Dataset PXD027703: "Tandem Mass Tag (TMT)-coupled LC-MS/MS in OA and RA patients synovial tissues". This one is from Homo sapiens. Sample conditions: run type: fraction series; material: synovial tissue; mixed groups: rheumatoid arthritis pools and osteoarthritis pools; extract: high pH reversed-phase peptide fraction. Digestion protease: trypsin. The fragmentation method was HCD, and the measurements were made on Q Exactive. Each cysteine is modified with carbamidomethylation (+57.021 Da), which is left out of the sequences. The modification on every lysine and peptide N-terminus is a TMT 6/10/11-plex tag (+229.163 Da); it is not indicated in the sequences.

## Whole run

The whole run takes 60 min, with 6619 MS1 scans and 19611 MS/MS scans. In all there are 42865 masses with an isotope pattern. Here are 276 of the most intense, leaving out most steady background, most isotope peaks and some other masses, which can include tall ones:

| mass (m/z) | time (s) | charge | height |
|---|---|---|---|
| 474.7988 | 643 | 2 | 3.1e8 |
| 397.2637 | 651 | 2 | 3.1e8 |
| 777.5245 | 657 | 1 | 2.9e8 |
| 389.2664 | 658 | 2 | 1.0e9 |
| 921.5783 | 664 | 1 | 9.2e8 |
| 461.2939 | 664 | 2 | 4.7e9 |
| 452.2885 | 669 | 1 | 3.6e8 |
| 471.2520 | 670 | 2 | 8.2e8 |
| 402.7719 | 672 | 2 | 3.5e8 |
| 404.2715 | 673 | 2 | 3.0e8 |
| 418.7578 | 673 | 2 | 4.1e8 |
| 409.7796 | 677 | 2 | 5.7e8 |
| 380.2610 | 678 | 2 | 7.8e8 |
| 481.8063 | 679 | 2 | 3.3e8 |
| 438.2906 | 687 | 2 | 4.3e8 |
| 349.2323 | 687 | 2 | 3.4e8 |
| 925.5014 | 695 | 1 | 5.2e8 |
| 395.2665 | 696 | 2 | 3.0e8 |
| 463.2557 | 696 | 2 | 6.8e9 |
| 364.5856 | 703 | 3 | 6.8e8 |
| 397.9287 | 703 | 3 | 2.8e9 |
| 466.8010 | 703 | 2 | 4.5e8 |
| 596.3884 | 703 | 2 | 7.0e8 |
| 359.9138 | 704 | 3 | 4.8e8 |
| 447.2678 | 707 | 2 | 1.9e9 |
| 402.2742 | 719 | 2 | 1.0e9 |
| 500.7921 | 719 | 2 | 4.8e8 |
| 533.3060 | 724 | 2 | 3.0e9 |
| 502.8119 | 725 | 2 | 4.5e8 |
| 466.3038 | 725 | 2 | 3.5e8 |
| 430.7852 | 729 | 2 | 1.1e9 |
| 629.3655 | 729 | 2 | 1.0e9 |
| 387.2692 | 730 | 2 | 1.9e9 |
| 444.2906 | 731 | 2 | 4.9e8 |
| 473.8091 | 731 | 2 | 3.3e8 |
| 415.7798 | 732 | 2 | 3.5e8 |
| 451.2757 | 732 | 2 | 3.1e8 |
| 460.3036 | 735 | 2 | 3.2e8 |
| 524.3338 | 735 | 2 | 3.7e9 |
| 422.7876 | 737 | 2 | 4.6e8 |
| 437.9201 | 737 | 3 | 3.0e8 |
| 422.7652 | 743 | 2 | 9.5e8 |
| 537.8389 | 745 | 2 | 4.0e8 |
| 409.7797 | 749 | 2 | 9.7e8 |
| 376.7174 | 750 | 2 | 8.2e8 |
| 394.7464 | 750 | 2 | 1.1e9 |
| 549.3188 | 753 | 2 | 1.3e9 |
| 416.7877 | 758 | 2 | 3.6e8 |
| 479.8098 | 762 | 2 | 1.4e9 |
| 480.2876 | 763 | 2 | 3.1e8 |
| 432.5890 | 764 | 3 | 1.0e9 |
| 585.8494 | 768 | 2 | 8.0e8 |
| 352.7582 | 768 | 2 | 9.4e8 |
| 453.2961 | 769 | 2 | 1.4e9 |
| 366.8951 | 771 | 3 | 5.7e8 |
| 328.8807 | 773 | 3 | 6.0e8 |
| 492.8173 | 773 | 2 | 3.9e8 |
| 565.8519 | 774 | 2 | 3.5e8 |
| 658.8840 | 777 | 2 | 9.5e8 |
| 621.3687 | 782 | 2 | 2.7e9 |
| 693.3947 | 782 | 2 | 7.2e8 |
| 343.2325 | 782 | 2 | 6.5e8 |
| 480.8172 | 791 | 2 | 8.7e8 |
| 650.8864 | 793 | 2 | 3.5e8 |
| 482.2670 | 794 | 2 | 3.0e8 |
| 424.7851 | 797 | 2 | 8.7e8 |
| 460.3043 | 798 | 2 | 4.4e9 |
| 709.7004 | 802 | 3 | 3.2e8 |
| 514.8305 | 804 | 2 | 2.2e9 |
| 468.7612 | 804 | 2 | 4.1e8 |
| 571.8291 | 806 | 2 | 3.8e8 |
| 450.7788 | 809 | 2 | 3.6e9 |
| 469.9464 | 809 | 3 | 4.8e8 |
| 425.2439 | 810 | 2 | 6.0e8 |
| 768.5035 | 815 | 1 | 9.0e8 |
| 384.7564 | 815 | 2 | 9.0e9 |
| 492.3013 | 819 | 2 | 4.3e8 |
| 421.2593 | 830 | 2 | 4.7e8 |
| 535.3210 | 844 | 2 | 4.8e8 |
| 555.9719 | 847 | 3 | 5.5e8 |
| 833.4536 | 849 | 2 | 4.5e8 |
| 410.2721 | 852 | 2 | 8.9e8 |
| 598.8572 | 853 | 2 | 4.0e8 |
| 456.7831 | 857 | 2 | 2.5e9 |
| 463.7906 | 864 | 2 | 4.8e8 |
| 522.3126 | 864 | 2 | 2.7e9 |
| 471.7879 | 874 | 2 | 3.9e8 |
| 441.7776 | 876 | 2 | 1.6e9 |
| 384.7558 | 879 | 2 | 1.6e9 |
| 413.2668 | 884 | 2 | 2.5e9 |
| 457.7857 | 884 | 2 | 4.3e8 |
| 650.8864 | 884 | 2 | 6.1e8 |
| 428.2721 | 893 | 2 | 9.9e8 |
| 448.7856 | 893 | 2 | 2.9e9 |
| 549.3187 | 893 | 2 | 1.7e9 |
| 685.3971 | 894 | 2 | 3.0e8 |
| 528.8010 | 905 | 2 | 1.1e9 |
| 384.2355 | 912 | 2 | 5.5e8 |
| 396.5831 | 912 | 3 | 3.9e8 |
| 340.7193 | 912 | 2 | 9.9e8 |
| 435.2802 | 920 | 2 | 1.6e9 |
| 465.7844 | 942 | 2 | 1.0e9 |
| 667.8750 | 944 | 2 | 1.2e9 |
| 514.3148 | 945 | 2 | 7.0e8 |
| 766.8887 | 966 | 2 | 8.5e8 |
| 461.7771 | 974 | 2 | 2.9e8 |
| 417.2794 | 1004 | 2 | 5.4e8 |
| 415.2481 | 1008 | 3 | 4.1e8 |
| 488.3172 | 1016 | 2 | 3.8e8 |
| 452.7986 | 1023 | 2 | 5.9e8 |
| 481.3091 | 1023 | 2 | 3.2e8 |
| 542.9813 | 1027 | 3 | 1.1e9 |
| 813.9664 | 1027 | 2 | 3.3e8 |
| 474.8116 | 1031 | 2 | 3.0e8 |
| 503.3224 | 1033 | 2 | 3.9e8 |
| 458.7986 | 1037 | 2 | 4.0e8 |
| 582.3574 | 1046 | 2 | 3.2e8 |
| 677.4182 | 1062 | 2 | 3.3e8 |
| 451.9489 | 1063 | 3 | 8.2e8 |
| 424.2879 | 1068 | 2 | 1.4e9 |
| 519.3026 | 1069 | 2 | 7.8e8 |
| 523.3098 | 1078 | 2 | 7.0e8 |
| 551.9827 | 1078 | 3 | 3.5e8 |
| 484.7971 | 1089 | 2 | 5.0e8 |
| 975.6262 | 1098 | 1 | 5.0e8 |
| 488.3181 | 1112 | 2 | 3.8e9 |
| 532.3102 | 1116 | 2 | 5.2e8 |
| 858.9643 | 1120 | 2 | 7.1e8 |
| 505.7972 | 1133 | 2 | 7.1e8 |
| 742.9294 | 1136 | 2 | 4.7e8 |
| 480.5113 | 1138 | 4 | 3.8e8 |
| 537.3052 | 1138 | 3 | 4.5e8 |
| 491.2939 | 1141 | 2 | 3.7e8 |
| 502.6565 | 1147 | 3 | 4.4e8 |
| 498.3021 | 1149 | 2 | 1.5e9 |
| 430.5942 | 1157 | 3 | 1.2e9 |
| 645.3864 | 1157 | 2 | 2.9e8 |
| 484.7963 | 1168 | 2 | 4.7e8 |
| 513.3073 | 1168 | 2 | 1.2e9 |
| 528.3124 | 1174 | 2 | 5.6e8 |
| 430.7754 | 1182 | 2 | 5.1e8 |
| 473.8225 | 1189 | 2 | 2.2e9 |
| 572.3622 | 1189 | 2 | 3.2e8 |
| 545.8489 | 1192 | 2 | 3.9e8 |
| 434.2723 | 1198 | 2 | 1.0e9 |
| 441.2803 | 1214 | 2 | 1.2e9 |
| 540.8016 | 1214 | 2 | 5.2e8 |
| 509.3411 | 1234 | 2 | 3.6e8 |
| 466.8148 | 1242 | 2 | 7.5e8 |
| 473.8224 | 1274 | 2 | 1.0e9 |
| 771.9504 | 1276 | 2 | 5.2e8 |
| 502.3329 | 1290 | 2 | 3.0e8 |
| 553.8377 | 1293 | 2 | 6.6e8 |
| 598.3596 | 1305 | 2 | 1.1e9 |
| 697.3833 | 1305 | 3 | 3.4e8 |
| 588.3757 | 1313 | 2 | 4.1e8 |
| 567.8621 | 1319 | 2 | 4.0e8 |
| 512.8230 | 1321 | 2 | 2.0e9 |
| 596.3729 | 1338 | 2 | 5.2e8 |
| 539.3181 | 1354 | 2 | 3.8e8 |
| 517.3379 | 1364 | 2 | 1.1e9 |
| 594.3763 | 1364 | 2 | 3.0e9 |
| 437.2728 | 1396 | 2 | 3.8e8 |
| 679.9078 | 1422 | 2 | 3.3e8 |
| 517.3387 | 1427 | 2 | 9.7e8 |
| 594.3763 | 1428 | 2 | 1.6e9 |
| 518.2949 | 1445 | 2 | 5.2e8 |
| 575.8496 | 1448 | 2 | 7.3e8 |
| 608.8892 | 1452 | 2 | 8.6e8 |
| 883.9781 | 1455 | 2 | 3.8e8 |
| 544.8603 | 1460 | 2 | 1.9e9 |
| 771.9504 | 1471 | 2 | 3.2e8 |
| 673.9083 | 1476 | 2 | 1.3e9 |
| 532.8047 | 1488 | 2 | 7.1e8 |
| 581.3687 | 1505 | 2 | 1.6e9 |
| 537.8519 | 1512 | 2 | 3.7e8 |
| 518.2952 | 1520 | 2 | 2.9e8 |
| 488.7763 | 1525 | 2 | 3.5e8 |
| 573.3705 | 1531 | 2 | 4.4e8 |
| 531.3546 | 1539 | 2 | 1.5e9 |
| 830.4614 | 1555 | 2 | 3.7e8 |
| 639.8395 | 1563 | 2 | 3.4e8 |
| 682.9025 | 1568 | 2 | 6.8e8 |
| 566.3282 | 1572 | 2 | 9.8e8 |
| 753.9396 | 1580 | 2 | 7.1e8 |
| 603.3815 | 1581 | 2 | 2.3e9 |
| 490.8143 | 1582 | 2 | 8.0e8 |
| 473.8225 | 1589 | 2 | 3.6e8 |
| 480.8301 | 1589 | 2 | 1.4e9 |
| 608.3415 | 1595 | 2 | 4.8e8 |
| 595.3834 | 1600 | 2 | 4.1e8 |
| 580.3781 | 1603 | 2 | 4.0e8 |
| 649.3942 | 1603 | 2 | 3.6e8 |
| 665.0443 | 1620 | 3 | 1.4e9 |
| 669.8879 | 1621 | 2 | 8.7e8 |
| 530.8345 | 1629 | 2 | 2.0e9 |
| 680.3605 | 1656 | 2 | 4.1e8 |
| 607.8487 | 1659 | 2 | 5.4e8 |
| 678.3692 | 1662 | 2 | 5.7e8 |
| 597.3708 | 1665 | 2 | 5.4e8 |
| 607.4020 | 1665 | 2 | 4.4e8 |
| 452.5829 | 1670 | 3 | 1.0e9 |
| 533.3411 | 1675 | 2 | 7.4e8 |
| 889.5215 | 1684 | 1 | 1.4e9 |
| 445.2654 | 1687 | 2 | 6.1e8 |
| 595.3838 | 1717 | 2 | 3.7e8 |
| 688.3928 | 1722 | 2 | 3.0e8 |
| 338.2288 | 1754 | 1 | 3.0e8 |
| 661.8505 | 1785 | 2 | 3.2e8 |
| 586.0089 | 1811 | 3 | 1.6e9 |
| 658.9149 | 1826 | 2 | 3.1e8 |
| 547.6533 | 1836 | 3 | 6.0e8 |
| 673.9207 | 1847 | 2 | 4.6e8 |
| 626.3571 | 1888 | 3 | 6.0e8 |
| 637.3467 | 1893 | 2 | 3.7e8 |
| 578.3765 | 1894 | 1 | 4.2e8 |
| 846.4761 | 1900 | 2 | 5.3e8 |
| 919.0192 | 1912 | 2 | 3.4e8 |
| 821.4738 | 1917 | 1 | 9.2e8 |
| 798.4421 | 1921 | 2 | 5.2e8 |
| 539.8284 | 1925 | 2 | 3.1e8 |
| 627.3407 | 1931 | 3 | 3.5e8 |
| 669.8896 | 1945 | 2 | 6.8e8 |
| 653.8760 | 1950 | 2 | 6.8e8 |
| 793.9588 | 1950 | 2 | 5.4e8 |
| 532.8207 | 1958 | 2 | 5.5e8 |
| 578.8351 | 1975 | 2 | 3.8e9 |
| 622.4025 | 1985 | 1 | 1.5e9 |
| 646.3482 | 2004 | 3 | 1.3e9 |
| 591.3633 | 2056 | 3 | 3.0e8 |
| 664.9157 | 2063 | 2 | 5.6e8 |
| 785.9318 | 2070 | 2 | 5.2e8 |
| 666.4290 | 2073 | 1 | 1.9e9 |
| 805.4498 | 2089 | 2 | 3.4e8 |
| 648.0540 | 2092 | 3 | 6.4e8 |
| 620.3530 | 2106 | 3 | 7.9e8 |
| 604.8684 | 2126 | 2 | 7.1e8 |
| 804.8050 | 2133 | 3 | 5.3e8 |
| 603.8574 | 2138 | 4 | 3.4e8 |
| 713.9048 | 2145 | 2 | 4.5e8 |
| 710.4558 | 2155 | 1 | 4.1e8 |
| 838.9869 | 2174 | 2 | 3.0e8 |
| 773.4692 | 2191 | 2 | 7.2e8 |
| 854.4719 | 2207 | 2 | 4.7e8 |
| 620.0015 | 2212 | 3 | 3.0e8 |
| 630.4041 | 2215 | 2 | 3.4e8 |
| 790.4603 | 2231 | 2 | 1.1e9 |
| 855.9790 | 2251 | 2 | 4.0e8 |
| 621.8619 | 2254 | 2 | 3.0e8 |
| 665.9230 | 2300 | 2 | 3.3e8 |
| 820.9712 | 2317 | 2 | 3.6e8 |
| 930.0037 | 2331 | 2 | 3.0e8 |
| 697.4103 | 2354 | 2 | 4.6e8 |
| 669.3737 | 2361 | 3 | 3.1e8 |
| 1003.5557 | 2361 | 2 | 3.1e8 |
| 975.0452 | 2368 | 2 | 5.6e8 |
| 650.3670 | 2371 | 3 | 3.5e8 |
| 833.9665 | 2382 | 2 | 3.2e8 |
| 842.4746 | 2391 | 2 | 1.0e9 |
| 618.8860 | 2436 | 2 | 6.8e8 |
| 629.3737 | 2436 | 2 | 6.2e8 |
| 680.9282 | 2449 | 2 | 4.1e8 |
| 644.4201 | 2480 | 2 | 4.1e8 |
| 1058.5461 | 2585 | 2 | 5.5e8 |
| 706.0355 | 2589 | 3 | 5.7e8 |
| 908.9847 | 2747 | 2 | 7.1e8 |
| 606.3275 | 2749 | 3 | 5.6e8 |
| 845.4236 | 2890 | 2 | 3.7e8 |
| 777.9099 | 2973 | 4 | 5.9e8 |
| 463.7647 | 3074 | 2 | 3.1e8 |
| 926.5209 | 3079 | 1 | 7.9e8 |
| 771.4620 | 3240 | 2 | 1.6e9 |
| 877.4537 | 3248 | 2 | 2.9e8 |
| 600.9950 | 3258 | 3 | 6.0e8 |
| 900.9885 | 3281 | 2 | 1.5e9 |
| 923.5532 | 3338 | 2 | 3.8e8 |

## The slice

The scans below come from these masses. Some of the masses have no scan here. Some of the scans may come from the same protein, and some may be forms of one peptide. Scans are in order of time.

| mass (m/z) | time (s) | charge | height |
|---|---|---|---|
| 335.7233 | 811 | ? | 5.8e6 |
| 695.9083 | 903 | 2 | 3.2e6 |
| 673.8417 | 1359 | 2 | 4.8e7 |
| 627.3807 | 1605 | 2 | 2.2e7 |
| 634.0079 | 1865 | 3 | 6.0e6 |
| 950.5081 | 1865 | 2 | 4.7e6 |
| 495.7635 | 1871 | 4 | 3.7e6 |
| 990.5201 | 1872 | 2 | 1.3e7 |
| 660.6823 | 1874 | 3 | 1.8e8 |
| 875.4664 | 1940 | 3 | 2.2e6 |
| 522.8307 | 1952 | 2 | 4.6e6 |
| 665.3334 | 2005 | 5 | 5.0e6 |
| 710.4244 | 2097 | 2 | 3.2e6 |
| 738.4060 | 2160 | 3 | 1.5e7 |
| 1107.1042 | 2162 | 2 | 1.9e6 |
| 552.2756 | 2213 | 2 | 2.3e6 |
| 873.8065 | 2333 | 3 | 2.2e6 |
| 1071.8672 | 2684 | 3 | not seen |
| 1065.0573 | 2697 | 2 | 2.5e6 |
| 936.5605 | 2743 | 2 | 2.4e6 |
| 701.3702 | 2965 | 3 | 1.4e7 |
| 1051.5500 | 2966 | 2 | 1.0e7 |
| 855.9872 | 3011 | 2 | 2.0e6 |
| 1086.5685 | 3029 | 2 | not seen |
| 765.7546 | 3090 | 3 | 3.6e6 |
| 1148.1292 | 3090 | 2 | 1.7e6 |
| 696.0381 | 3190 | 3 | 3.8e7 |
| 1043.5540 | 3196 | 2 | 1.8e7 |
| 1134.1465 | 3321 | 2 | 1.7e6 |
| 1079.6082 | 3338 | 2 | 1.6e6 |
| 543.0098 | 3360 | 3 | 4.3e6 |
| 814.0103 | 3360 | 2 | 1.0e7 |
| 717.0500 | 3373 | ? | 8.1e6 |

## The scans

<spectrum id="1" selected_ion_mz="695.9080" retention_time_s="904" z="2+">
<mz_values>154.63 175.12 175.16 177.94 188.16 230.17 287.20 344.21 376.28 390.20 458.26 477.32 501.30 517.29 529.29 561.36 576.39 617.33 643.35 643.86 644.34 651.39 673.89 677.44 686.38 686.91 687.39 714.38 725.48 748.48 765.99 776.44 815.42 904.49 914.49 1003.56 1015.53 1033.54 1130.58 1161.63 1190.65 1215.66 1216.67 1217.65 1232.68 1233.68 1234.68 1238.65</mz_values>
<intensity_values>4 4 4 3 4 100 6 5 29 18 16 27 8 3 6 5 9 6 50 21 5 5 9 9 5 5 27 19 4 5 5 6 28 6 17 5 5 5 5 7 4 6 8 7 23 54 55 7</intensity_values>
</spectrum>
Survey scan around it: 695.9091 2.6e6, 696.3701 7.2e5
Likeliest peptide: GGNANATVTK
Assignment confidence: firm
From: Ribosome production factor 2 homolog (RPF2, Q9H7B2)
Assigned peaks:
230.17 → whole tag
287.20 → b1
344.21 → b2
376.28 → y1
458.26 → b3
477.32 → y2
501.30 → a4
529.29 → b4
576.39 → y3
677.44 → y4
686.38 → a6
686.91 → prec-H2O++
687.39 → prec-NH3++
714.38 → b6
748.48 → y5
815.42 → b7
914.49 → b8
1015.53 → b9

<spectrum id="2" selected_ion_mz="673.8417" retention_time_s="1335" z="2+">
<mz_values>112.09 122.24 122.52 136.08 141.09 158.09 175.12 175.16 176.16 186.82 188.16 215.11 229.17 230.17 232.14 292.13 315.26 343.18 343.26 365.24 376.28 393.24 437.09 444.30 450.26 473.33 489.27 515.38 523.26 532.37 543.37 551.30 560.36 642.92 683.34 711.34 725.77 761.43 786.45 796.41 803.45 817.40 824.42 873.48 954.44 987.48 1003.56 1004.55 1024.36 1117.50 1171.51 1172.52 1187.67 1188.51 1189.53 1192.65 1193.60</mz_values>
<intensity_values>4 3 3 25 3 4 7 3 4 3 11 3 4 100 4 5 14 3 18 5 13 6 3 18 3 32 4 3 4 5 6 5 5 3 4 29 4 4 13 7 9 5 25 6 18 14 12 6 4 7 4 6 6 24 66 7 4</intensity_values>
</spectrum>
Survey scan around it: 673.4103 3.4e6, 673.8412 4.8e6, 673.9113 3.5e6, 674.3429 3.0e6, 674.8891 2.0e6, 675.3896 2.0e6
Likeliest peptide: YGTCIYQGR
Assignment confidence: firm
From: Neutrophil defensin 3 (DEFA3, P59666) (or a close relative)
Assigned peaks:
112.09 → imm(R-NH3)
136.08 → imm(Y)
158.09 → y1-NH3
175.12 → y1
215.11 → y2-NH3
230.17 → whole tag
232.14 → y2
343.18 → y3-NH3
365.24 → a1
393.24 → b1
450.26 → b2
523.26 → y4
551.30 → b3
683.34 → a4
711.34 → b4
824.42 → b5
954.44 → y8
987.48 → b6

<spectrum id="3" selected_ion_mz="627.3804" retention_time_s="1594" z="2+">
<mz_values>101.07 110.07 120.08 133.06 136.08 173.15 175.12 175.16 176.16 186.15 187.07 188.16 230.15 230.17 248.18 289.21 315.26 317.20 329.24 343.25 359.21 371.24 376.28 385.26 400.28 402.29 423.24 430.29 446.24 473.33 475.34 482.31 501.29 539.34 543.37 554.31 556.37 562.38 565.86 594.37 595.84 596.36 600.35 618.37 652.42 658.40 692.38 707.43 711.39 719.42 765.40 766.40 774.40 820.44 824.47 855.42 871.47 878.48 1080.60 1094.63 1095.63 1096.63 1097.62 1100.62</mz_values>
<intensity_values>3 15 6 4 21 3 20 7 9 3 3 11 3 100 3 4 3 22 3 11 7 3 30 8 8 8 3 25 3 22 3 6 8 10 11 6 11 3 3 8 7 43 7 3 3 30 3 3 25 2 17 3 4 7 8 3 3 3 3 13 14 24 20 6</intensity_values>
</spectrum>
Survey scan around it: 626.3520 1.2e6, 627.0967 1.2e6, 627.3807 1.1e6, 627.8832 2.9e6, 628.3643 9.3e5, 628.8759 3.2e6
Likeliest peptide: LSLDYGK
Assignment confidence: good
From: Tubulin alpha-8 chain (TUBA8, Q9NY65)
Assigned peaks:
136.08 → imm(Y)
230.17 → whole tag
315.26 → a1
343.25 → b1
376.28 → y1
402.29 → a2
430.29 → b2
543.37 → b3
596.36 → y3
618.37 → prec-H2O++
658.40 → b4
711.39 → y4
824.47 → y5
878.48 → b6

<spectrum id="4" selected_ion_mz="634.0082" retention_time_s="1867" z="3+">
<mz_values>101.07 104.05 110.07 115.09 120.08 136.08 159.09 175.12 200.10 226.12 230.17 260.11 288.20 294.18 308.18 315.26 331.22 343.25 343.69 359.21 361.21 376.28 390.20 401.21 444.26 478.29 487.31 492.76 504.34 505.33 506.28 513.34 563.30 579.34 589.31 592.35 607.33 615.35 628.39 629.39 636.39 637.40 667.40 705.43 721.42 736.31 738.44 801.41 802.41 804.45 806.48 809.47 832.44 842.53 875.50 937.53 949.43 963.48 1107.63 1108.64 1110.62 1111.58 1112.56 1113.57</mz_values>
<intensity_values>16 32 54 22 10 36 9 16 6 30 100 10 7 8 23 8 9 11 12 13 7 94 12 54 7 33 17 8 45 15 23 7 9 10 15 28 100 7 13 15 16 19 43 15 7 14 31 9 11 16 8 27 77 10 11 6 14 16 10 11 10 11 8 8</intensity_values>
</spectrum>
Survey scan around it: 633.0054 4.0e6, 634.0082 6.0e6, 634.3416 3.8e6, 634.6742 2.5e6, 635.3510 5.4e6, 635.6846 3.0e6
Likeliest peptide: EFTPQMQAAYQK
Assignment confidence: firm
From: Hemoglobin subunit delta (HBD, P02042) (or a close relative)
Assigned peaks:
101.07 → imm(Q)
104.05 → imm(M)
120.08 → imm(F)
136.08 → imm(Y)
200.10 → int. QA
226.12 → int. PQ
230.17 → whole tag
260.11 → int. QM
331.22 → a1
359.21 → b1
361.21 → y4-NH3++
376.28 → y1
478.29 → a2
487.31 → y2-NH3
504.34 → y2
506.28 → b2
579.34 → a3
589.31 → b3-H2O
607.33 → b3
667.40 → y3
721.42 → y4-NH3
738.44 → y4
804.45 → a5
809.47 → y5
832.44 → b5
937.53 → y6
963.48 → b6

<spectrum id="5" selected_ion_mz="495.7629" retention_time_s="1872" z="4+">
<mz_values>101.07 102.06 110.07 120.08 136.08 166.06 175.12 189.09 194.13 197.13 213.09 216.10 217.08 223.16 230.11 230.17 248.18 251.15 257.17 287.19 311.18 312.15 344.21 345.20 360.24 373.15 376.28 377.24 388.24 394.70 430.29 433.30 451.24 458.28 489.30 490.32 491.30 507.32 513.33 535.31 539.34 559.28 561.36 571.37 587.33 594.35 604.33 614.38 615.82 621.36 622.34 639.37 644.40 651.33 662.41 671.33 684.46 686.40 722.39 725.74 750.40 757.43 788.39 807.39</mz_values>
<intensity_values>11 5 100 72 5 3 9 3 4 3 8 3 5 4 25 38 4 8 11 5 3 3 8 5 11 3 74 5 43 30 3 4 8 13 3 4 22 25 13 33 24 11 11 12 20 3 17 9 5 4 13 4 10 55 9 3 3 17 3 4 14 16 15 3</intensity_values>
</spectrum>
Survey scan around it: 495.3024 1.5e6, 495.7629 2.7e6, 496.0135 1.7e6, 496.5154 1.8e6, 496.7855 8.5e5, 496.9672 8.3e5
Likeliest peptide: GTFSQLSELHCDK
Assignment confidence: firm
From: Hemoglobin subunit delta (HBD, P02042) (or a close relative)
Assigned peaks:
101.07 → imm(Q)
102.06 → imm(E)
110.07 → imm(H)
120.08 → imm(F)
189.09 → int. SE-CO
216.10 → int. SQ
217.08 → int. SE
223.16 → int. LH-CO
230.17 → whole tag
251.15 → int. LH
287.19 → b1
360.24 → a2
376.28 → y1
388.24 → b2
394.70 → y4++
451.24 → y5++
491.30 → y2
507.32 → a3
535.31 → b3
559.28 → y7++
604.33 → b4-H2O
615.82 → y8++
622.34 → b4
651.33 → y3
671.33 → y9-NH3++
750.40 → b5
788.39 → y4
Probably co-isolated: DLEVALTHK [z=3] - b2 458.28, y2 513.33, b3 587.33, y3 614.38, b4 686.40, b5 757.43

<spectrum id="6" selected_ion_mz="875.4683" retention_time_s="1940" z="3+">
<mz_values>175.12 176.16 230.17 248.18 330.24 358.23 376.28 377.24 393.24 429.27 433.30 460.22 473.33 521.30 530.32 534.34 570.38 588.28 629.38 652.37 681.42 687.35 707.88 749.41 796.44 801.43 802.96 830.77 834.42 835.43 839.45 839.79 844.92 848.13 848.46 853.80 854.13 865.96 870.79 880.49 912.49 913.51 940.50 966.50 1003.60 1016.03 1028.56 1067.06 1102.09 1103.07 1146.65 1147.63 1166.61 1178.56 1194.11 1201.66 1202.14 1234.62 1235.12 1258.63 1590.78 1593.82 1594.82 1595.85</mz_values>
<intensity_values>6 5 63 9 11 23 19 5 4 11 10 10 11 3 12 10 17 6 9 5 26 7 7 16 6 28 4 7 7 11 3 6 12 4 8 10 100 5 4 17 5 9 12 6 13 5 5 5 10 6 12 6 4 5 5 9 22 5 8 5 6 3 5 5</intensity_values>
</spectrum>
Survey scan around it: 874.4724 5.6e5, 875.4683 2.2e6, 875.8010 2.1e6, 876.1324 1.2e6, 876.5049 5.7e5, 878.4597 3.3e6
Likeliest peptide: QATVGDINTERPGM(ox)LDFTGK
Assignment confidence: firm
From: Acyl-CoA-binding protein (DBI, P07108)
Assigned peaks:
230.17 → whole tag
330.24 → a1
358.23 → b1
376.28 → y1
429.27 → b2
433.30 → y2
530.32 → b3
534.34 → y3
629.38 → b4
681.42 → y4
707.88 → b11++
796.44 → y5
801.43 → b6
854.13 → prec-CH4SO+++
880.49 → y14-CH4SO++
912.49 → y14++
1028.56 → b8

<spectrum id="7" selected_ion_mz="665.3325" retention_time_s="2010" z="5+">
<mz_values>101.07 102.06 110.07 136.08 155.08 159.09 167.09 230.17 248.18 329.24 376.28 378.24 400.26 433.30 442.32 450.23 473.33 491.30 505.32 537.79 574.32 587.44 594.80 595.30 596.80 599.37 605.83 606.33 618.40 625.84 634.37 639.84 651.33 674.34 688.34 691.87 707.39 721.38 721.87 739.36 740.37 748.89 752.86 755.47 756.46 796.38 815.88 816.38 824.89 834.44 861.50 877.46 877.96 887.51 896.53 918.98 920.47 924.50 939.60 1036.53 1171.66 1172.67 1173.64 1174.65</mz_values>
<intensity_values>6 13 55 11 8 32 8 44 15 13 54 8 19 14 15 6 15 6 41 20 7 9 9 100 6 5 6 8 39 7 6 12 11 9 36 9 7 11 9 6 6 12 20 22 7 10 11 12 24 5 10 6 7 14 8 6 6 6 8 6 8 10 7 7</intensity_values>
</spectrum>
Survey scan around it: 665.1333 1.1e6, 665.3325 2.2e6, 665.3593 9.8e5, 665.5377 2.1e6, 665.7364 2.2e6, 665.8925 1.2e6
Likeliest peptide: KPDCDDWESGLNAM(ox)ECALHLEK via the M+1 peak
Assignment confidence: firm
From: Ferritin heavy chain (FTH1, P02794)
Assigned peaks:
102.06 → imm(E)
110.07 → imm(H)
159.09 → imm(W)
230.17 → whole tag
376.28 → y1
378.24 → y4++
400.26 → b3++
505.32 → y2
537.79 → b5++
587.44 → b1
595.30 → b6++
605.83 → y8-H2O++
606.33 → y8-H2O++ 13C
618.40 → y3
688.34 → b7++
752.86 → b8++
755.47 → y4
796.38 → b9++
815.88 → b10-H2O++
816.38 → b10-NH3++
824.89 → b10++

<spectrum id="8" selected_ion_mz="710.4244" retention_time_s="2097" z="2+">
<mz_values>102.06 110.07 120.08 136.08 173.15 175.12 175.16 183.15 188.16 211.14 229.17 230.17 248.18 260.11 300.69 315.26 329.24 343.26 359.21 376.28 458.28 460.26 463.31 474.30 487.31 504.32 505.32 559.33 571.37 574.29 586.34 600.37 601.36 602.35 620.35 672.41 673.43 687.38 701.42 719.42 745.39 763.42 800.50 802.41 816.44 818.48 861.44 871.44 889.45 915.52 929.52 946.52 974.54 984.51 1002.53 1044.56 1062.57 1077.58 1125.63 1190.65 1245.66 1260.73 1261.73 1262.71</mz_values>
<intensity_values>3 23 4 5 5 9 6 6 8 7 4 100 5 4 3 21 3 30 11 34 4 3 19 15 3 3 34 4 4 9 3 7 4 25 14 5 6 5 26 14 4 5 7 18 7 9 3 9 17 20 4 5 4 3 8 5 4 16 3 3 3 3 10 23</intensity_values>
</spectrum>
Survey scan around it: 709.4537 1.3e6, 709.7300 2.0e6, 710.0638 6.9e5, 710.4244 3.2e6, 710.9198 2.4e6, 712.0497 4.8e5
Likeliest peptide: IMQVVDEK
Assignment confidence: good
From: Acid ceramidase (ASAH1, Q13510)
Assigned peaks:
102.06 → imm(E)
230.17 → whole tag
260.11 → int. MQ
315.26 → a1
343.26 → b1
376.28 → y1
474.30 → b2
487.31 → y2-H2O
505.32 → y2
602.35 → b3
620.35 → y3
673.43 → a4
701.42 → b4
719.42 → y4
800.50 → b5
818.48 → y5
915.52 → b6
929.52 → y6-NH3
1044.56 → b7
1077.58 → y7

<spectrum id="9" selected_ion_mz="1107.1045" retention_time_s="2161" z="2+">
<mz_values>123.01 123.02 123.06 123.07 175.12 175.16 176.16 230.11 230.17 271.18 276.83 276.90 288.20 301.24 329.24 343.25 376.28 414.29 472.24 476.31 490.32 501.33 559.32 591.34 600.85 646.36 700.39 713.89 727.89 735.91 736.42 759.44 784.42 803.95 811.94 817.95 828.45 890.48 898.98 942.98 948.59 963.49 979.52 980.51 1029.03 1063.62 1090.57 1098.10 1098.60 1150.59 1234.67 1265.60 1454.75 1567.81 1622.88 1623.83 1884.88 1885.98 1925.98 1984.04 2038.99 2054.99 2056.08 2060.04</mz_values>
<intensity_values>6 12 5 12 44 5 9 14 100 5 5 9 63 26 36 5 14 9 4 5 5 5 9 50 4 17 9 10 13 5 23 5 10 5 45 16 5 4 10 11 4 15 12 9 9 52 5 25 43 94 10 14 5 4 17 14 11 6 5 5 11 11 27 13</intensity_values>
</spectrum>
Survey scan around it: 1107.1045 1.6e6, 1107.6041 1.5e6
Likeliest peptide: VFDKDGNGYISAAELR
Assignment confidence: firm
From: Calmodulin-1 (CALM1, P0DP23)
Assigned peaks:
175.12 → y1
230.11 → int. SAA
230.17 → whole tag
271.18 → y2-NH3
288.20 → y2
301.24 → a1
329.24 → b1
476.31 → b2
559.32 → y5
591.34 → b3
646.36 → y6
727.89 → b9++
759.44 → y7
784.42 → b10++
811.94 → y13++
890.48 → b13-NH3++
898.98 → b13++
942.98 → y15++
948.59 → b4
963.49 → b14++
979.52 → y9
1063.62 → b5
1098.10 → prec-H2O++
1098.60 → prec-NH3++
1150.59 → y11
1234.67 → b7
1265.60 → y12
1454.75 → b9
1622.88 → y13
1925.98 → b14

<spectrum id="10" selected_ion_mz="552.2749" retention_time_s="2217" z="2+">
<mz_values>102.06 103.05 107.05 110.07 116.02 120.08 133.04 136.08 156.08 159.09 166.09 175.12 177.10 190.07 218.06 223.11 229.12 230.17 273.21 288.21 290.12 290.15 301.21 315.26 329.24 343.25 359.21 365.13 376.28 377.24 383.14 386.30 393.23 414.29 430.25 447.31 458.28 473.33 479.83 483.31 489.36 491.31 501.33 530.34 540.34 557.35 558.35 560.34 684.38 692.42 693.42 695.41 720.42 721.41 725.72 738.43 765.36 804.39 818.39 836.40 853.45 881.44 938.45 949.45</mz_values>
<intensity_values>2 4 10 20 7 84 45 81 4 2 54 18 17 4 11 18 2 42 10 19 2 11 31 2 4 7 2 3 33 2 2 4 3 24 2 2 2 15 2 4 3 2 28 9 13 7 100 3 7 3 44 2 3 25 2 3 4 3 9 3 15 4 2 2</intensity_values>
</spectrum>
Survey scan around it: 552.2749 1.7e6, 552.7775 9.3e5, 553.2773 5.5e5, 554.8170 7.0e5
Likeliest peptide: ALSGYCGF
Assignment confidence: firm
From: Coatomer subunit beta (COPB1, P53618)
Assigned peaks:
120.08 → imm(F)
133.04 → imm(C(cam))
136.08 → imm(Y)
166.09 → y1
190.07 → int. CG-CO
218.06 → int. CG
223.11 → y2
230.17 → whole tag
273.21 → a1
301.21 → b1
365.13 → y3-H2O
383.14 → y3
386.30 → a2
414.29 → b2
473.33 → a3
483.31 → b3-H2O
501.33 → b3
540.34 → b4-H2O
558.35 → b4
693.42 → a5
721.41 → b5
853.45 → a6
881.44 → b6
938.45 → b7

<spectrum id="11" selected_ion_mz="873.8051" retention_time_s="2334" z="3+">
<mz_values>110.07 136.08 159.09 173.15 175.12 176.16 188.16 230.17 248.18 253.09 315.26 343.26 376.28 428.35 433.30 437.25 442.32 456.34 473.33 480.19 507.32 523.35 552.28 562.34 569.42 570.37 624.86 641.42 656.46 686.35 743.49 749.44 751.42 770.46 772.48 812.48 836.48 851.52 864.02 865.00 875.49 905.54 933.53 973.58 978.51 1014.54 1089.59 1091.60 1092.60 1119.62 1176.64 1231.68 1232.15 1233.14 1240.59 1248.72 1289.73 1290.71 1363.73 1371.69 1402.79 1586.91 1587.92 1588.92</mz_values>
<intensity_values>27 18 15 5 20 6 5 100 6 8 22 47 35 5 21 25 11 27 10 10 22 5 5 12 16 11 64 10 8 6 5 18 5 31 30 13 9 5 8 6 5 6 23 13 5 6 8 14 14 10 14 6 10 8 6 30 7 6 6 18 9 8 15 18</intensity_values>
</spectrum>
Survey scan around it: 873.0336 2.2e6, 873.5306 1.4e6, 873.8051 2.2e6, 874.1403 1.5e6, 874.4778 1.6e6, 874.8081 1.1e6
Likeliest peptide: LVQAEYWHDPIKEDVYR
Assignment confidence: firm
From: Palmitoyl-protein thioesterase 1 (PPT1, P50897)
Assigned peaks:
110.07 → imm(H)
136.08 → imm(Y)
159.09 → imm(W)
175.12 → y1
230.17 → whole tag
253.09 → int. HD
315.26 → a1
343.26 → b1
437.25 → y3
442.32 → b2
552.28 → y4
624.86 → y8++
641.42 → b4
686.35 → b9++
770.46 → b5
812.48 → int. PIKED
905.54 → a6
933.53 → b6
1248.72 → y8
1371.69 → b9

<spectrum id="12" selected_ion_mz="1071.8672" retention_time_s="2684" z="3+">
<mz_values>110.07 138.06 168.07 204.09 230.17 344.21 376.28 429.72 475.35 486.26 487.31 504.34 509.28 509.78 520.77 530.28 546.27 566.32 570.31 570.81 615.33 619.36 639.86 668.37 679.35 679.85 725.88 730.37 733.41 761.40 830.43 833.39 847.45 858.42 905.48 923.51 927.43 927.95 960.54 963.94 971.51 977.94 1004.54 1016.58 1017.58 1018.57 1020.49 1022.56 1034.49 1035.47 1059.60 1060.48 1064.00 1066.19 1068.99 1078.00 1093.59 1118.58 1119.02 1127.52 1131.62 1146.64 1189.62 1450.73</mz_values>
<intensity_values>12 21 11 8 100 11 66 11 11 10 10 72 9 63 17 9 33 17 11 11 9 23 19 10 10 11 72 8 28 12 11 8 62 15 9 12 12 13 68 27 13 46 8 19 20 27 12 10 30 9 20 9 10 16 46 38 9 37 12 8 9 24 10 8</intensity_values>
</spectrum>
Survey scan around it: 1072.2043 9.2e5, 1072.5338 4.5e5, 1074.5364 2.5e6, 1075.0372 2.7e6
Likeliest peptide: AYHEQLSVAEITSSCFEPNSQMVK
Assignment confidence: tentative
From: Tubulin alpha-8 chain (TUBA8, Q9NY65), if the peptide is right
Assigned peaks:
110.07 → imm(H)
230.17 → whole tag
376.28 → y1
429.72 → b5++
475.35 → y2
486.26 → b6++
520.77 → b7-H2O++
570.31 → b8-H2O++
570.81 → b8-NH3++
679.35 → b10++
679.85 → b10++ 13C
730.37 → b4
830.43 → a5
858.42 → b5
971.51 → b6
1020.49 → y16-NH3++
1066.19 → prec-NH3+++

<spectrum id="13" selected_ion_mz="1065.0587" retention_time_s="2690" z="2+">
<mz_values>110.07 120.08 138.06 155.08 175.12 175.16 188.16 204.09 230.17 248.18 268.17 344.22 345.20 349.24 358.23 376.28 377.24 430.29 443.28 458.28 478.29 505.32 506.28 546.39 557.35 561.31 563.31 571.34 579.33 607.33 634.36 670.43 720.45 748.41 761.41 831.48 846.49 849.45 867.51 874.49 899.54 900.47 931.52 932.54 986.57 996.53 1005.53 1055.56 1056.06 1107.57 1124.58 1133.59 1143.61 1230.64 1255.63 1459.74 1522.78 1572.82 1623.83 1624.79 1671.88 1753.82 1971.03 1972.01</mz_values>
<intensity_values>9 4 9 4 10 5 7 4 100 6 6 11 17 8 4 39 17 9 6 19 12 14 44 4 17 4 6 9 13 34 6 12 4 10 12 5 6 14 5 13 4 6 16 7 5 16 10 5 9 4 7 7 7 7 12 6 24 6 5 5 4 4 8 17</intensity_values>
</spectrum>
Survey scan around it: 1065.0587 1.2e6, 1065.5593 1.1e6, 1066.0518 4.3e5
Likeliest peptide: FETPGIMQFTNEEK
Assignment confidence: firm
From: 2-oxoglutarate dehydrogenase complex component E1 (OGDH, Q02218)
Assigned peaks:
120.08 → imm(F)
155.08 → int. PG
230.17 → whole tag
268.17 → int. PGI
349.24 → a1
376.28 → y1
377.24 → b1
478.29 → a2
505.32 → y2
506.28 → b2
579.33 → a3
607.33 → b3
634.36 → y3
748.41 → y4
761.41 → b5
846.49 → a6
849.45 → y5
874.49 → b6
996.53 → y6
1005.53 → b7
1056.06 → prec-H2O++
1107.57 → y7-NH3
1124.58 → y7
1133.59 → b8
1255.63 → y8
1522.78 → y11
1623.83 → y12
1624.79 → b12
1753.82 → b13

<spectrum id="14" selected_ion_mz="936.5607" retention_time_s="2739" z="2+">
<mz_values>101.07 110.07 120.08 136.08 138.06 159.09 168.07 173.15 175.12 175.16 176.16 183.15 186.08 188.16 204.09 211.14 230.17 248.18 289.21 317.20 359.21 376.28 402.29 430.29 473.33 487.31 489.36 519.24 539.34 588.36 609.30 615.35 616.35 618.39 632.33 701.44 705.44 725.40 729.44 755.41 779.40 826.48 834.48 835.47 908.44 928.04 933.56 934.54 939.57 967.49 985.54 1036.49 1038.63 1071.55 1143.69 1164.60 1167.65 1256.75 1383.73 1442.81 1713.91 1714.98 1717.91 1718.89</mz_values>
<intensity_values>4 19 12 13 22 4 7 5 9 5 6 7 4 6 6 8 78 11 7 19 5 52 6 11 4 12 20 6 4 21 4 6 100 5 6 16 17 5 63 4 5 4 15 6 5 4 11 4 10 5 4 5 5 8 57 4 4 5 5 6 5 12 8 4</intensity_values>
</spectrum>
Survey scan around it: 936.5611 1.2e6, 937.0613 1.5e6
Likeliest peptide: SLGEIPIVESEIK
Assignment confidence: firm
From: Coatomer subunit beta (COPB1, P53618)
Assigned peaks:
183.15 → int. IP-CO
211.14 → int. IP
230.17 → whole tag
289.21 → a1
317.20 → b1
376.28 → y1
402.29 → a2
430.29 → b2
487.31 → b3
489.36 → y2
588.36 → a4
616.35 → b4
618.39 → y3
701.44 → a5
705.44 → y4
729.44 → b5
826.48 → b6
834.48 → y5
928.04 → prec-NH3++
933.56 → y6
939.57 → b7
1038.63 → b8
1143.69 → y8
1256.75 → y9

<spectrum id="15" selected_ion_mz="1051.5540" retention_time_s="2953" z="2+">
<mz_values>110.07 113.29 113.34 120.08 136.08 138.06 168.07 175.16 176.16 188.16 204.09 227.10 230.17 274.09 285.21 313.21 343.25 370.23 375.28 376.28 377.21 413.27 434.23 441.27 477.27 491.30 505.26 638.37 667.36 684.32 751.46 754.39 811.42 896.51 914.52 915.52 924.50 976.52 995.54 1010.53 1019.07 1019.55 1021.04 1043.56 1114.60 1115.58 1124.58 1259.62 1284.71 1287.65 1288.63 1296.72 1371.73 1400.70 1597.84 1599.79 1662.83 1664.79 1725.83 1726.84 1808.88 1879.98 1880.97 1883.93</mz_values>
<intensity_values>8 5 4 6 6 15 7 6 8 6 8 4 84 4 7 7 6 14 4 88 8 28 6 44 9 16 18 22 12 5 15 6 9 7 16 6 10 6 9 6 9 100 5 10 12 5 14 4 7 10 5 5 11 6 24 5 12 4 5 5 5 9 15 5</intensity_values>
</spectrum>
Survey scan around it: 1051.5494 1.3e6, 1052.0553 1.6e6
Likeliest peptide: M(ox)GAPESGLAEYLFDK
Assignment confidence: firm
From: Ferritin heavy chain (FTH1, P02794)
Assigned peaks:
120.08 → imm(F)
136.08 → imm(Y)
230.17 → whole tag
370.23 → b2-CH4SO
376.28 → y1
377.21 → b1
434.23 → b2
441.27 → b3-CH4SO
477.27 → a3
491.30 → y2
505.26 → b3
638.37 → y3
667.36 → b5-CH4SO
751.46 → y4
754.39 → b6-CH4SO
811.42 → b7-CH4SO
896.51 → y5-H2O
914.52 → y5
924.50 → b8-CH4SO
995.54 → b9-CH4SO
1019.55 → prec-CH4SO++
1043.56 → y6
1114.60 → y7
1124.58 → b10-CH4SO
1284.71 → y9
1287.65 → b11-CH4SO
1371.73 → y10
1597.84 → y12
1662.83 → b14-CH4SO
1726.84 → b14

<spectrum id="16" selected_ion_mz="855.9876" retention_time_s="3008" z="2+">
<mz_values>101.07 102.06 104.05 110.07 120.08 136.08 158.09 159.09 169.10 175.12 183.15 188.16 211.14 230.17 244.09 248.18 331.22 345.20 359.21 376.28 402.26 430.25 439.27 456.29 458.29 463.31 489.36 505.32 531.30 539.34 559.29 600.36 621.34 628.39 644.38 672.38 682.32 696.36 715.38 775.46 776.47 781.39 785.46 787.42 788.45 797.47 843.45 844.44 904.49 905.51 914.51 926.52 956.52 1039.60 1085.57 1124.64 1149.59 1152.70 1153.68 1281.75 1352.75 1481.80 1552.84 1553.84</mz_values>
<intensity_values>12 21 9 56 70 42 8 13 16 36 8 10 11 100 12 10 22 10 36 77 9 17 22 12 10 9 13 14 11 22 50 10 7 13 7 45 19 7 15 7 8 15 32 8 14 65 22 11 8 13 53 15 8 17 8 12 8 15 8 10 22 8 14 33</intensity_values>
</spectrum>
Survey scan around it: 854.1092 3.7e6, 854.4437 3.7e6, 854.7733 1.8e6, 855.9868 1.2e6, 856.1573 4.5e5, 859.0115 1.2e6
Likeliest peptide: EAELLEPLMPAIR
Assignment confidence: firm
From: Coatomer subunit beta (COPB1, P53618)
Assigned peaks:
102.06 → imm(E)
104.05 → imm(M)
158.09 → y1-NH3
175.12 → y1
230.17 → whole tag
331.22 → a1
359.21 → b1
402.26 → a2
430.25 → b2
439.27 → y4-NH3
456.29 → y4
531.30 → a3
559.29 → b3
644.38 → a4
672.38 → b4
785.46 → b5
797.47 → y7
914.51 → b6
926.52 → y8
1039.60 → y9
1124.64 → b8
1152.70 → y10
1281.75 → y11
1352.75 → b10

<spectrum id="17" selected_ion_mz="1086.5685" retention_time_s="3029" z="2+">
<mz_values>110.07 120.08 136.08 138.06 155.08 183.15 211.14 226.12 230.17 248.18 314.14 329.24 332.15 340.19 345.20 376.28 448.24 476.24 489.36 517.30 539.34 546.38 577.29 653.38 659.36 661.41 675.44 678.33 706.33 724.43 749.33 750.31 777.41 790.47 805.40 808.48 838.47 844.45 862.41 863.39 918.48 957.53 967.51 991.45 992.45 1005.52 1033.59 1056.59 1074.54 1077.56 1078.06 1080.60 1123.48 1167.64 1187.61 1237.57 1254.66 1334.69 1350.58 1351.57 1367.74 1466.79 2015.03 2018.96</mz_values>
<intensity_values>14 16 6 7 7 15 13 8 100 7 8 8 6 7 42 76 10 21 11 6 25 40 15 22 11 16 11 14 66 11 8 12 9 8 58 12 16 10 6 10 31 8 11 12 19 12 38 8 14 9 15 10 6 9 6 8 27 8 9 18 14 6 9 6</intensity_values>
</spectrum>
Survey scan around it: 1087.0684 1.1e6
Likeliest peptide: DMTEVISSLENANYK
Assignment confidence: firm
From: Complement C2 (C2, P06681)
Assigned peaks:
136.08 → imm(Y)
230.17 → whole tag
345.20 → b1
376.28 → y1
448.24 → a2
476.24 → b2
539.34 → y2
577.29 → b3
653.38 → y3
678.33 → a4
706.33 → b4
724.43 → y4
777.41 → a5
805.40 → b5
838.47 → y5
918.48 → b6
967.51 → y6
1005.52 → b7
1074.54 → b8-H2O
1077.56 → prec-H2O++
1078.06 → prec-NH3++
1080.60 → y7
1167.64 → y8
1187.61 → b9-H2O
1254.66 → y9
1367.74 → y10
Probably co-isolated: VQSDGQIVLVDDWIK [z=2] - y2 489.36, y3 675.44, y4 790.47, b7 957.53, b8 1056.59

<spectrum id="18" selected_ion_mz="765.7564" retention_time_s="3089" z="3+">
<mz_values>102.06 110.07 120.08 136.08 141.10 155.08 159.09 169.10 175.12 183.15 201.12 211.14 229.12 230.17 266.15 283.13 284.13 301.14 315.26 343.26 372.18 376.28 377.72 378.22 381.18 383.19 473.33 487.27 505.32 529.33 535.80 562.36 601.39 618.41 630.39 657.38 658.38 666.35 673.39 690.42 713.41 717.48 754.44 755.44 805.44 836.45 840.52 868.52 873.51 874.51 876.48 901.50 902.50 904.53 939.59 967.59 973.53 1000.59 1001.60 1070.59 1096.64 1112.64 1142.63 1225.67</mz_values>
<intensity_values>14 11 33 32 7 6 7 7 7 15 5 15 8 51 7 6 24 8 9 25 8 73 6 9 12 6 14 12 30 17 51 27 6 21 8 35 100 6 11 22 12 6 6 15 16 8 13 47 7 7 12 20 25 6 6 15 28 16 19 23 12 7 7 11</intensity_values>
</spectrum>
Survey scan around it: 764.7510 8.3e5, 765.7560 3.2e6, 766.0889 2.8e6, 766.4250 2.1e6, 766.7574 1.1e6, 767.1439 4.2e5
Likeliest peptide: LWEPLVEEPPADQWK
Assignment confidence: firm
From: NADH dehydrogenase [ubiquinone] 1 alpha subcomplex subunit 5 (NDUFA5, Q16718)
Assigned peaks:
102.06 → imm(E)
141.10 → int. PA-CO
159.09 → imm(W)
169.10 → int. PA
183.15 → int. PL-CO
201.12 → int. VE-CO
211.14 → int. PL
229.12 → int. VE
230.17 → whole tag
266.15 → int. PPA
284.13 → int. PAD
315.26 → a1
343.26 → b1
376.28 → y1
381.18 → int. PPAD
487.27 → y6++
529.33 → b2
535.80 → y7++
562.36 → y2
630.39 → a3
658.38 → b3
673.39 → y3-NH3
690.42 → y3
755.44 → b4
805.44 → y4
840.52 → a5
868.52 → b5
876.48 → y5
939.59 → a6
967.59 → b6
973.53 → y6
1070.59 → y7
1096.64 → b7
1225.67 → b8

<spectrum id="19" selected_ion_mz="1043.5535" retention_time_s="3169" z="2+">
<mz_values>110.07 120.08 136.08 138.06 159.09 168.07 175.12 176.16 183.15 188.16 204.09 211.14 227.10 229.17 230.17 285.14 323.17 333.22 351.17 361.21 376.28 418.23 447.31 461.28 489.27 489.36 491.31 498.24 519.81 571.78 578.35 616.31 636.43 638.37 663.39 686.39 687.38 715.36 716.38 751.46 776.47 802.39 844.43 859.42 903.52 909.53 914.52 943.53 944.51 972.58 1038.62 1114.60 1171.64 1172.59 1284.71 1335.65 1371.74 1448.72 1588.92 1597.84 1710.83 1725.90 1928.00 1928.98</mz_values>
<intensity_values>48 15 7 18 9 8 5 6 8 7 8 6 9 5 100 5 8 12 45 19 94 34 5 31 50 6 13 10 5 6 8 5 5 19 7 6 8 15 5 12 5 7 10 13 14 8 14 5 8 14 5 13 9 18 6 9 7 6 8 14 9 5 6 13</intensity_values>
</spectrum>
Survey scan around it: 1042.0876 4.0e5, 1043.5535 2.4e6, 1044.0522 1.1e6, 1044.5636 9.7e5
Compared with scan 15, this peptide measures about 16.00 Da lighter. Recurring here: scan 15's y2, y3, y4, y5, y7, y9, y10 and y12. Moved by the same mass: scan 15's b1 to 361.21, b2 to 418.23, b3 to 489.27, b14 to 1710.83.
Likeliest peptide: MGAPESGLAEYLFDK
Assignment confidence: firm
From: Ferritin heavy chain (FTH1, P02794)
Assigned peaks:
120.08 → imm(F)
136.08 → imm(Y)
227.10 → int. PE
230.17 → whole tag
333.22 → a1
361.21 → b1
376.28 → y1
418.23 → b2
461.28 → a3
489.27 → b3
491.31 → y2
638.37 → y3
715.36 → b5
751.46 → y4
802.39 → b6
859.42 → b7
914.52 → y5
1114.60 → y7
1172.59 → b10
1284.71 → y9
1335.65 → b11
1371.74 → y10
1448.72 → b12
1597.84 → y12
1710.83 → b14
1725.90 → y14

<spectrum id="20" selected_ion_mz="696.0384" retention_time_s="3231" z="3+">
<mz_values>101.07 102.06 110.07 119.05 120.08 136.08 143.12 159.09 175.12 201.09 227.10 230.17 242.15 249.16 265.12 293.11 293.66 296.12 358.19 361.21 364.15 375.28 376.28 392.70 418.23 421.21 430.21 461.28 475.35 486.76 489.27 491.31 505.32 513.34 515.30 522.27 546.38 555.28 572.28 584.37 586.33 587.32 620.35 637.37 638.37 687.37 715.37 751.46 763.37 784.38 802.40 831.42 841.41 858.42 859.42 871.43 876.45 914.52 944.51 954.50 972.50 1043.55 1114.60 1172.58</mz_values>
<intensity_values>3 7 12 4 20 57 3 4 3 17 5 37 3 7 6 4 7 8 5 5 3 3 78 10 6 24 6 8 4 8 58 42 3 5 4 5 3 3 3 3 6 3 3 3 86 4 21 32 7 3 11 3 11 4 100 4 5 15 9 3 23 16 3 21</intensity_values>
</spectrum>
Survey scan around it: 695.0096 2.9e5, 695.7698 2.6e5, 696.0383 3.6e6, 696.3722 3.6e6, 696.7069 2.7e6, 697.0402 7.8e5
Same neutral mass as scan 19, in a different charge state. The peaks in common include that scan's b7, b10, y1, y2, y3, y4, y5 and y7.
Likeliest peptide: MGAPESGLAEYLFDK
Assignment confidence: firm
From: Ferritin heavy chain (FTH1, P02794)
Assigned peaks:
102.06 → imm(E)
120.08 → imm(F)
136.08 → imm(Y)
201.09 → int. AE
227.10 → int. PE
230.17 → whole tag
242.15 → int. GLA
265.12 → int. EY-CO
293.11 → int. EY
361.21 → b1
364.15 → int. AEY
376.28 → y1
418.23 → b2
461.28 → a3
489.27 → b3
491.31 → y2
555.28 → int. PESGLA
638.37 → y3
687.37 → a5
715.37 → b5
751.46 → y4
802.40 → b6
831.42 → a7
841.41 → b7-H2O
859.42 → b7
914.52 → y5
944.51 → a8
954.50 → b8-H2O
972.50 → b8
1043.55 → b9
1114.60 → y7
1172.58 → b10

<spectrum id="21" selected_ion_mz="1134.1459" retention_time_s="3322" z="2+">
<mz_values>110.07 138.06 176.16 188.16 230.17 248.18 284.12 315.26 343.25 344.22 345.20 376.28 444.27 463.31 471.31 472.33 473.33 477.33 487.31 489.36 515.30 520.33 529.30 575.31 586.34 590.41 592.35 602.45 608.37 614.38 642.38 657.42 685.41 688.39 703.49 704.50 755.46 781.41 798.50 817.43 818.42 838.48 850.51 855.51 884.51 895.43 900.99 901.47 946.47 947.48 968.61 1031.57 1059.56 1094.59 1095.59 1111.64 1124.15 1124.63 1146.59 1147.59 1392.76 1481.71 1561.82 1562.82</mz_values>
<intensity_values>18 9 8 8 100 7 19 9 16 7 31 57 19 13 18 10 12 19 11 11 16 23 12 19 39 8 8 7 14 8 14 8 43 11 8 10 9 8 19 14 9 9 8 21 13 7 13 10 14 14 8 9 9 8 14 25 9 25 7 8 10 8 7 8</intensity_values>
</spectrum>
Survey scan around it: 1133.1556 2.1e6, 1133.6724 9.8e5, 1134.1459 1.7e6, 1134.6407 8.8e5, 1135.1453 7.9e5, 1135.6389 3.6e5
Likeliest peptide: NQGILEFYGDDIALLK
Assignment confidence: firm
From: Complement C2 (C2, P06681)
Assigned peaks:
230.17 → whole tag
344.22 → b1
376.28 → y1
489.36 → y2
529.30 → b3
602.45 → y3
614.38 → a4
642.38 → b4
755.46 → b5
884.51 → b6
1031.57 → b7
1481.71 → b11

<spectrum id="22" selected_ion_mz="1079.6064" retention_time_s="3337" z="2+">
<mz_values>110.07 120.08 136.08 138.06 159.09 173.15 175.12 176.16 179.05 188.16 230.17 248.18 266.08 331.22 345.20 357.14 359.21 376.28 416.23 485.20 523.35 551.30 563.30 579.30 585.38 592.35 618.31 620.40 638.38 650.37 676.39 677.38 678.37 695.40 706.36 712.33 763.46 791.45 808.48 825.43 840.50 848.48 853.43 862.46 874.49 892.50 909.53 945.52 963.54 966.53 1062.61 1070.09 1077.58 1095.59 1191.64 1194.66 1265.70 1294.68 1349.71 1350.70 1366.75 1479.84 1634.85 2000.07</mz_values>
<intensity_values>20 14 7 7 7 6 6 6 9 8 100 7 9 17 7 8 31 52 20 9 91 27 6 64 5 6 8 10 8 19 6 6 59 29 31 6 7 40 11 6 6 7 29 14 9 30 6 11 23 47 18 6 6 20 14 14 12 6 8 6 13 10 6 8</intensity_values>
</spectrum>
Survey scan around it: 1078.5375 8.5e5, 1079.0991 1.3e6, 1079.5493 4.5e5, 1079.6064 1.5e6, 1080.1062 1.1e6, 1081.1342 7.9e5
Likeliest peptide: EGYVLTAVEGTIGDFK via the M+1 peak
Assignment confidence: firm
From: BOS complex subunit NOMO1 (NOMO1, Q15155) (or a close relative)
Assigned peaks:
120.08 → imm(F)
136.08 → imm(Y)
230.17 → whole tag
331.22 → a1
359.21 → b1
376.28 → y1
416.23 → b2
523.35 → y2
551.30 → a3
579.30 → b3
638.38 → y3
650.37 → a4
677.38 → y4-H2O
678.37 → b4
695.40 → y4
763.46 → a5
791.45 → b5
808.48 → y5
874.49 → b6-H2O
892.50 → b6
909.53 → y6
945.52 → b7-H2O
963.54 → b7
1062.61 → b8
1070.09 → prec-H2O++
1077.58 → y8-H2O
1095.59 → y8
1191.64 → b9
1194.66 → y9
1265.70 → y10
1349.71 → b11
1366.75 → y11
1479.84 → y12
1634.85 → b14

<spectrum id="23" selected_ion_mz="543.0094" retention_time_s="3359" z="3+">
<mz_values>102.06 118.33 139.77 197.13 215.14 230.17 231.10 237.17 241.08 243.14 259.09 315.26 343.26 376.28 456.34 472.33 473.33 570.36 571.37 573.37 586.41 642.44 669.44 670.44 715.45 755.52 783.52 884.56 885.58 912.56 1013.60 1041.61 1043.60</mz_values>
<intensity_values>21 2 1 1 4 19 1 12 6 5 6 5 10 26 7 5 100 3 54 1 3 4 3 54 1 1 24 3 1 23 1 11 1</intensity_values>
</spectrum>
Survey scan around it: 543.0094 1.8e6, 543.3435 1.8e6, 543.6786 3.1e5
Likeliest peptide: ILDVLEEIPK
Assignment confidence: firm
From: NADH dehydrogenase [ubiquinone] 1 alpha subcomplex subunit 5 (NDUFA5, Q16718)
Assigned peaks:
102.06 → imm(E)
215.14 → int. LE-CO
230.17 → whole tag
231.10 → int. EE-CO
237.17 → y2++
241.08 → int. EE-H2O
243.14 → int. LE
259.09 → int. EE
315.26 → a1
343.26 → b1
376.28 → y1
456.34 → b2
473.33 → y2
571.37 → b3
586.41 → y3
642.44 → a4
670.44 → b4
715.45 → y4
755.52 → a5
783.52 → b5
912.56 → b6
1041.61 → b7

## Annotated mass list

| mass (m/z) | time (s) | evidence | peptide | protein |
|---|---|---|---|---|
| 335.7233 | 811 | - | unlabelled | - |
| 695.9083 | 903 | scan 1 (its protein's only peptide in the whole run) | GGNANATVTK | RPF2 (rests on one peptide) |
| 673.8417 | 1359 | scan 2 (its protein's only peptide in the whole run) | YGTCIYQGR | DEFA3 (or a close relative) (rests on one peptide) |
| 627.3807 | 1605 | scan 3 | LSLDYGK | TUBA8 |
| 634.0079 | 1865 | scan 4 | EFTPQMQAAYQK | HBD (or a close relative) |
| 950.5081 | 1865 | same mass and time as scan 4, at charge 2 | EFTPQMQAAYQK | HBD (or a close relative) |
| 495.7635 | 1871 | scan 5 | GTFSQLSELHCDK | HBD (or a close relative) |
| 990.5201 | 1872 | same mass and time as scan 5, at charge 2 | GTFSQLSELHCDK | HBD (or a close relative) |
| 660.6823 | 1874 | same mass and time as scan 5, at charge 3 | GTFSQLSELHCDK | HBD (or a close relative) |
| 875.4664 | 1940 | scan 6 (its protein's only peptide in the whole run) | QATVGDINTERPGM(ox)LDFTGK | DBI (rests on one peptide) |
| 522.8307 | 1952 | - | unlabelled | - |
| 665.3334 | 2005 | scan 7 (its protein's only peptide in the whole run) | KPDCDDWESGLNAM(ox)ECALHLEK via the M+1 peak | FTH1 (rests on one peptide) |
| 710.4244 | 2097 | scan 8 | IMQVVDEK | ASAH1 |
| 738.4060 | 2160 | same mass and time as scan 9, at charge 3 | VFDKDGNGYISAAELR | CALM1 |
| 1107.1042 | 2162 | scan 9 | VFDKDGNGYISAAELR | CALM1 |
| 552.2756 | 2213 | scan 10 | ALSGYCGF | COPB1 |
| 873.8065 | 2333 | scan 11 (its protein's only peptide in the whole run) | LVQAEYWHDPIKEDVYR | PPT1 (rests on one peptide) |
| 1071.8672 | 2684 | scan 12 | AYHEQLSVAEITSSCFEPNSQMVK (only a guess) | TUBA8, if the peptide is right |
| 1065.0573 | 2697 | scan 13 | FETPGIMQFTNEEK | OGDH |
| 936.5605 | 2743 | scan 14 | SLGEIPIVESEIK | COPB1 |
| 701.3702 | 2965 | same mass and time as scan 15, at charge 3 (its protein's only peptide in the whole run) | M(ox)GAPESGLAEYLFDK | FTH1 (rests on one peptide) |
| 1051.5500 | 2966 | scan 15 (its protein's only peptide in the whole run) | M(ox)GAPESGLAEYLFDK | FTH1 (rests on one peptide) |
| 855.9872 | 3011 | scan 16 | EAELLEPLMPAIR | COPB1 |
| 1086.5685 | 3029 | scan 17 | DMTEVISSLENANYK | C2 |
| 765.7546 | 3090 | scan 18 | LWEPLVEEPPADQWK | NDUFA5 |
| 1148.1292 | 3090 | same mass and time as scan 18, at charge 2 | LWEPLVEEPPADQWK | NDUFA5 |
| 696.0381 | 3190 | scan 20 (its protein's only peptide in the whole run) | MGAPESGLAEYLFDK | FTH1 (rests on one peptide) |
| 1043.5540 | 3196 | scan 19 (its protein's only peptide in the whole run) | MGAPESGLAEYLFDK | FTH1 (rests on one peptide) |
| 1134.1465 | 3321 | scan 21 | NQGILEFYGDDIALLK | C2 |
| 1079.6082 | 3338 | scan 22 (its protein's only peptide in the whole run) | EGYVLTAVEGTIGDFK via the M+1 peak | NOMO1 (or a close relative) (rests on one peptide) |
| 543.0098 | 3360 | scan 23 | ILDVLEEIPK | NDUFA5 |
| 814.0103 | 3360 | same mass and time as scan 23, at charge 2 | ILDVLEEIPK | NDUFA5 |
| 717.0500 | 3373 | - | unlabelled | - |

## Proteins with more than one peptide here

- Scans 4 and 5: 2 peptides of Hemoglobin subunit delta (HBD, P02042). These scans cover residues 84-96 and 122-133 of its 147 residues.
- Scans 7, 15, 19 and 20: 2 peptides of Ferritin heavy chain (FTH1, P02794). These scans cover residues 88-109 and 159-173 of its 183 residues.
- Scans 10, 14 and 16: 3 peptides of Coatomer subunit beta (COPB1, P53618). These scans cover residues 129-141, 482-494 and 883-890 of its 953 residues.
- Scans 17 and 21: 2 peptides of Complement C2 (C2, P06681). These scans cover residues 315-329 and 551-566 of its 752 residues.
- Scans 18 and 23: 2 peptides of NADH dehydrogenase [ubiquinone] 1 alpha subcomplex subunit 5 (NDUFA5, Q16718). These scans cover residues 31-40 and 99-113 of its 116 residues.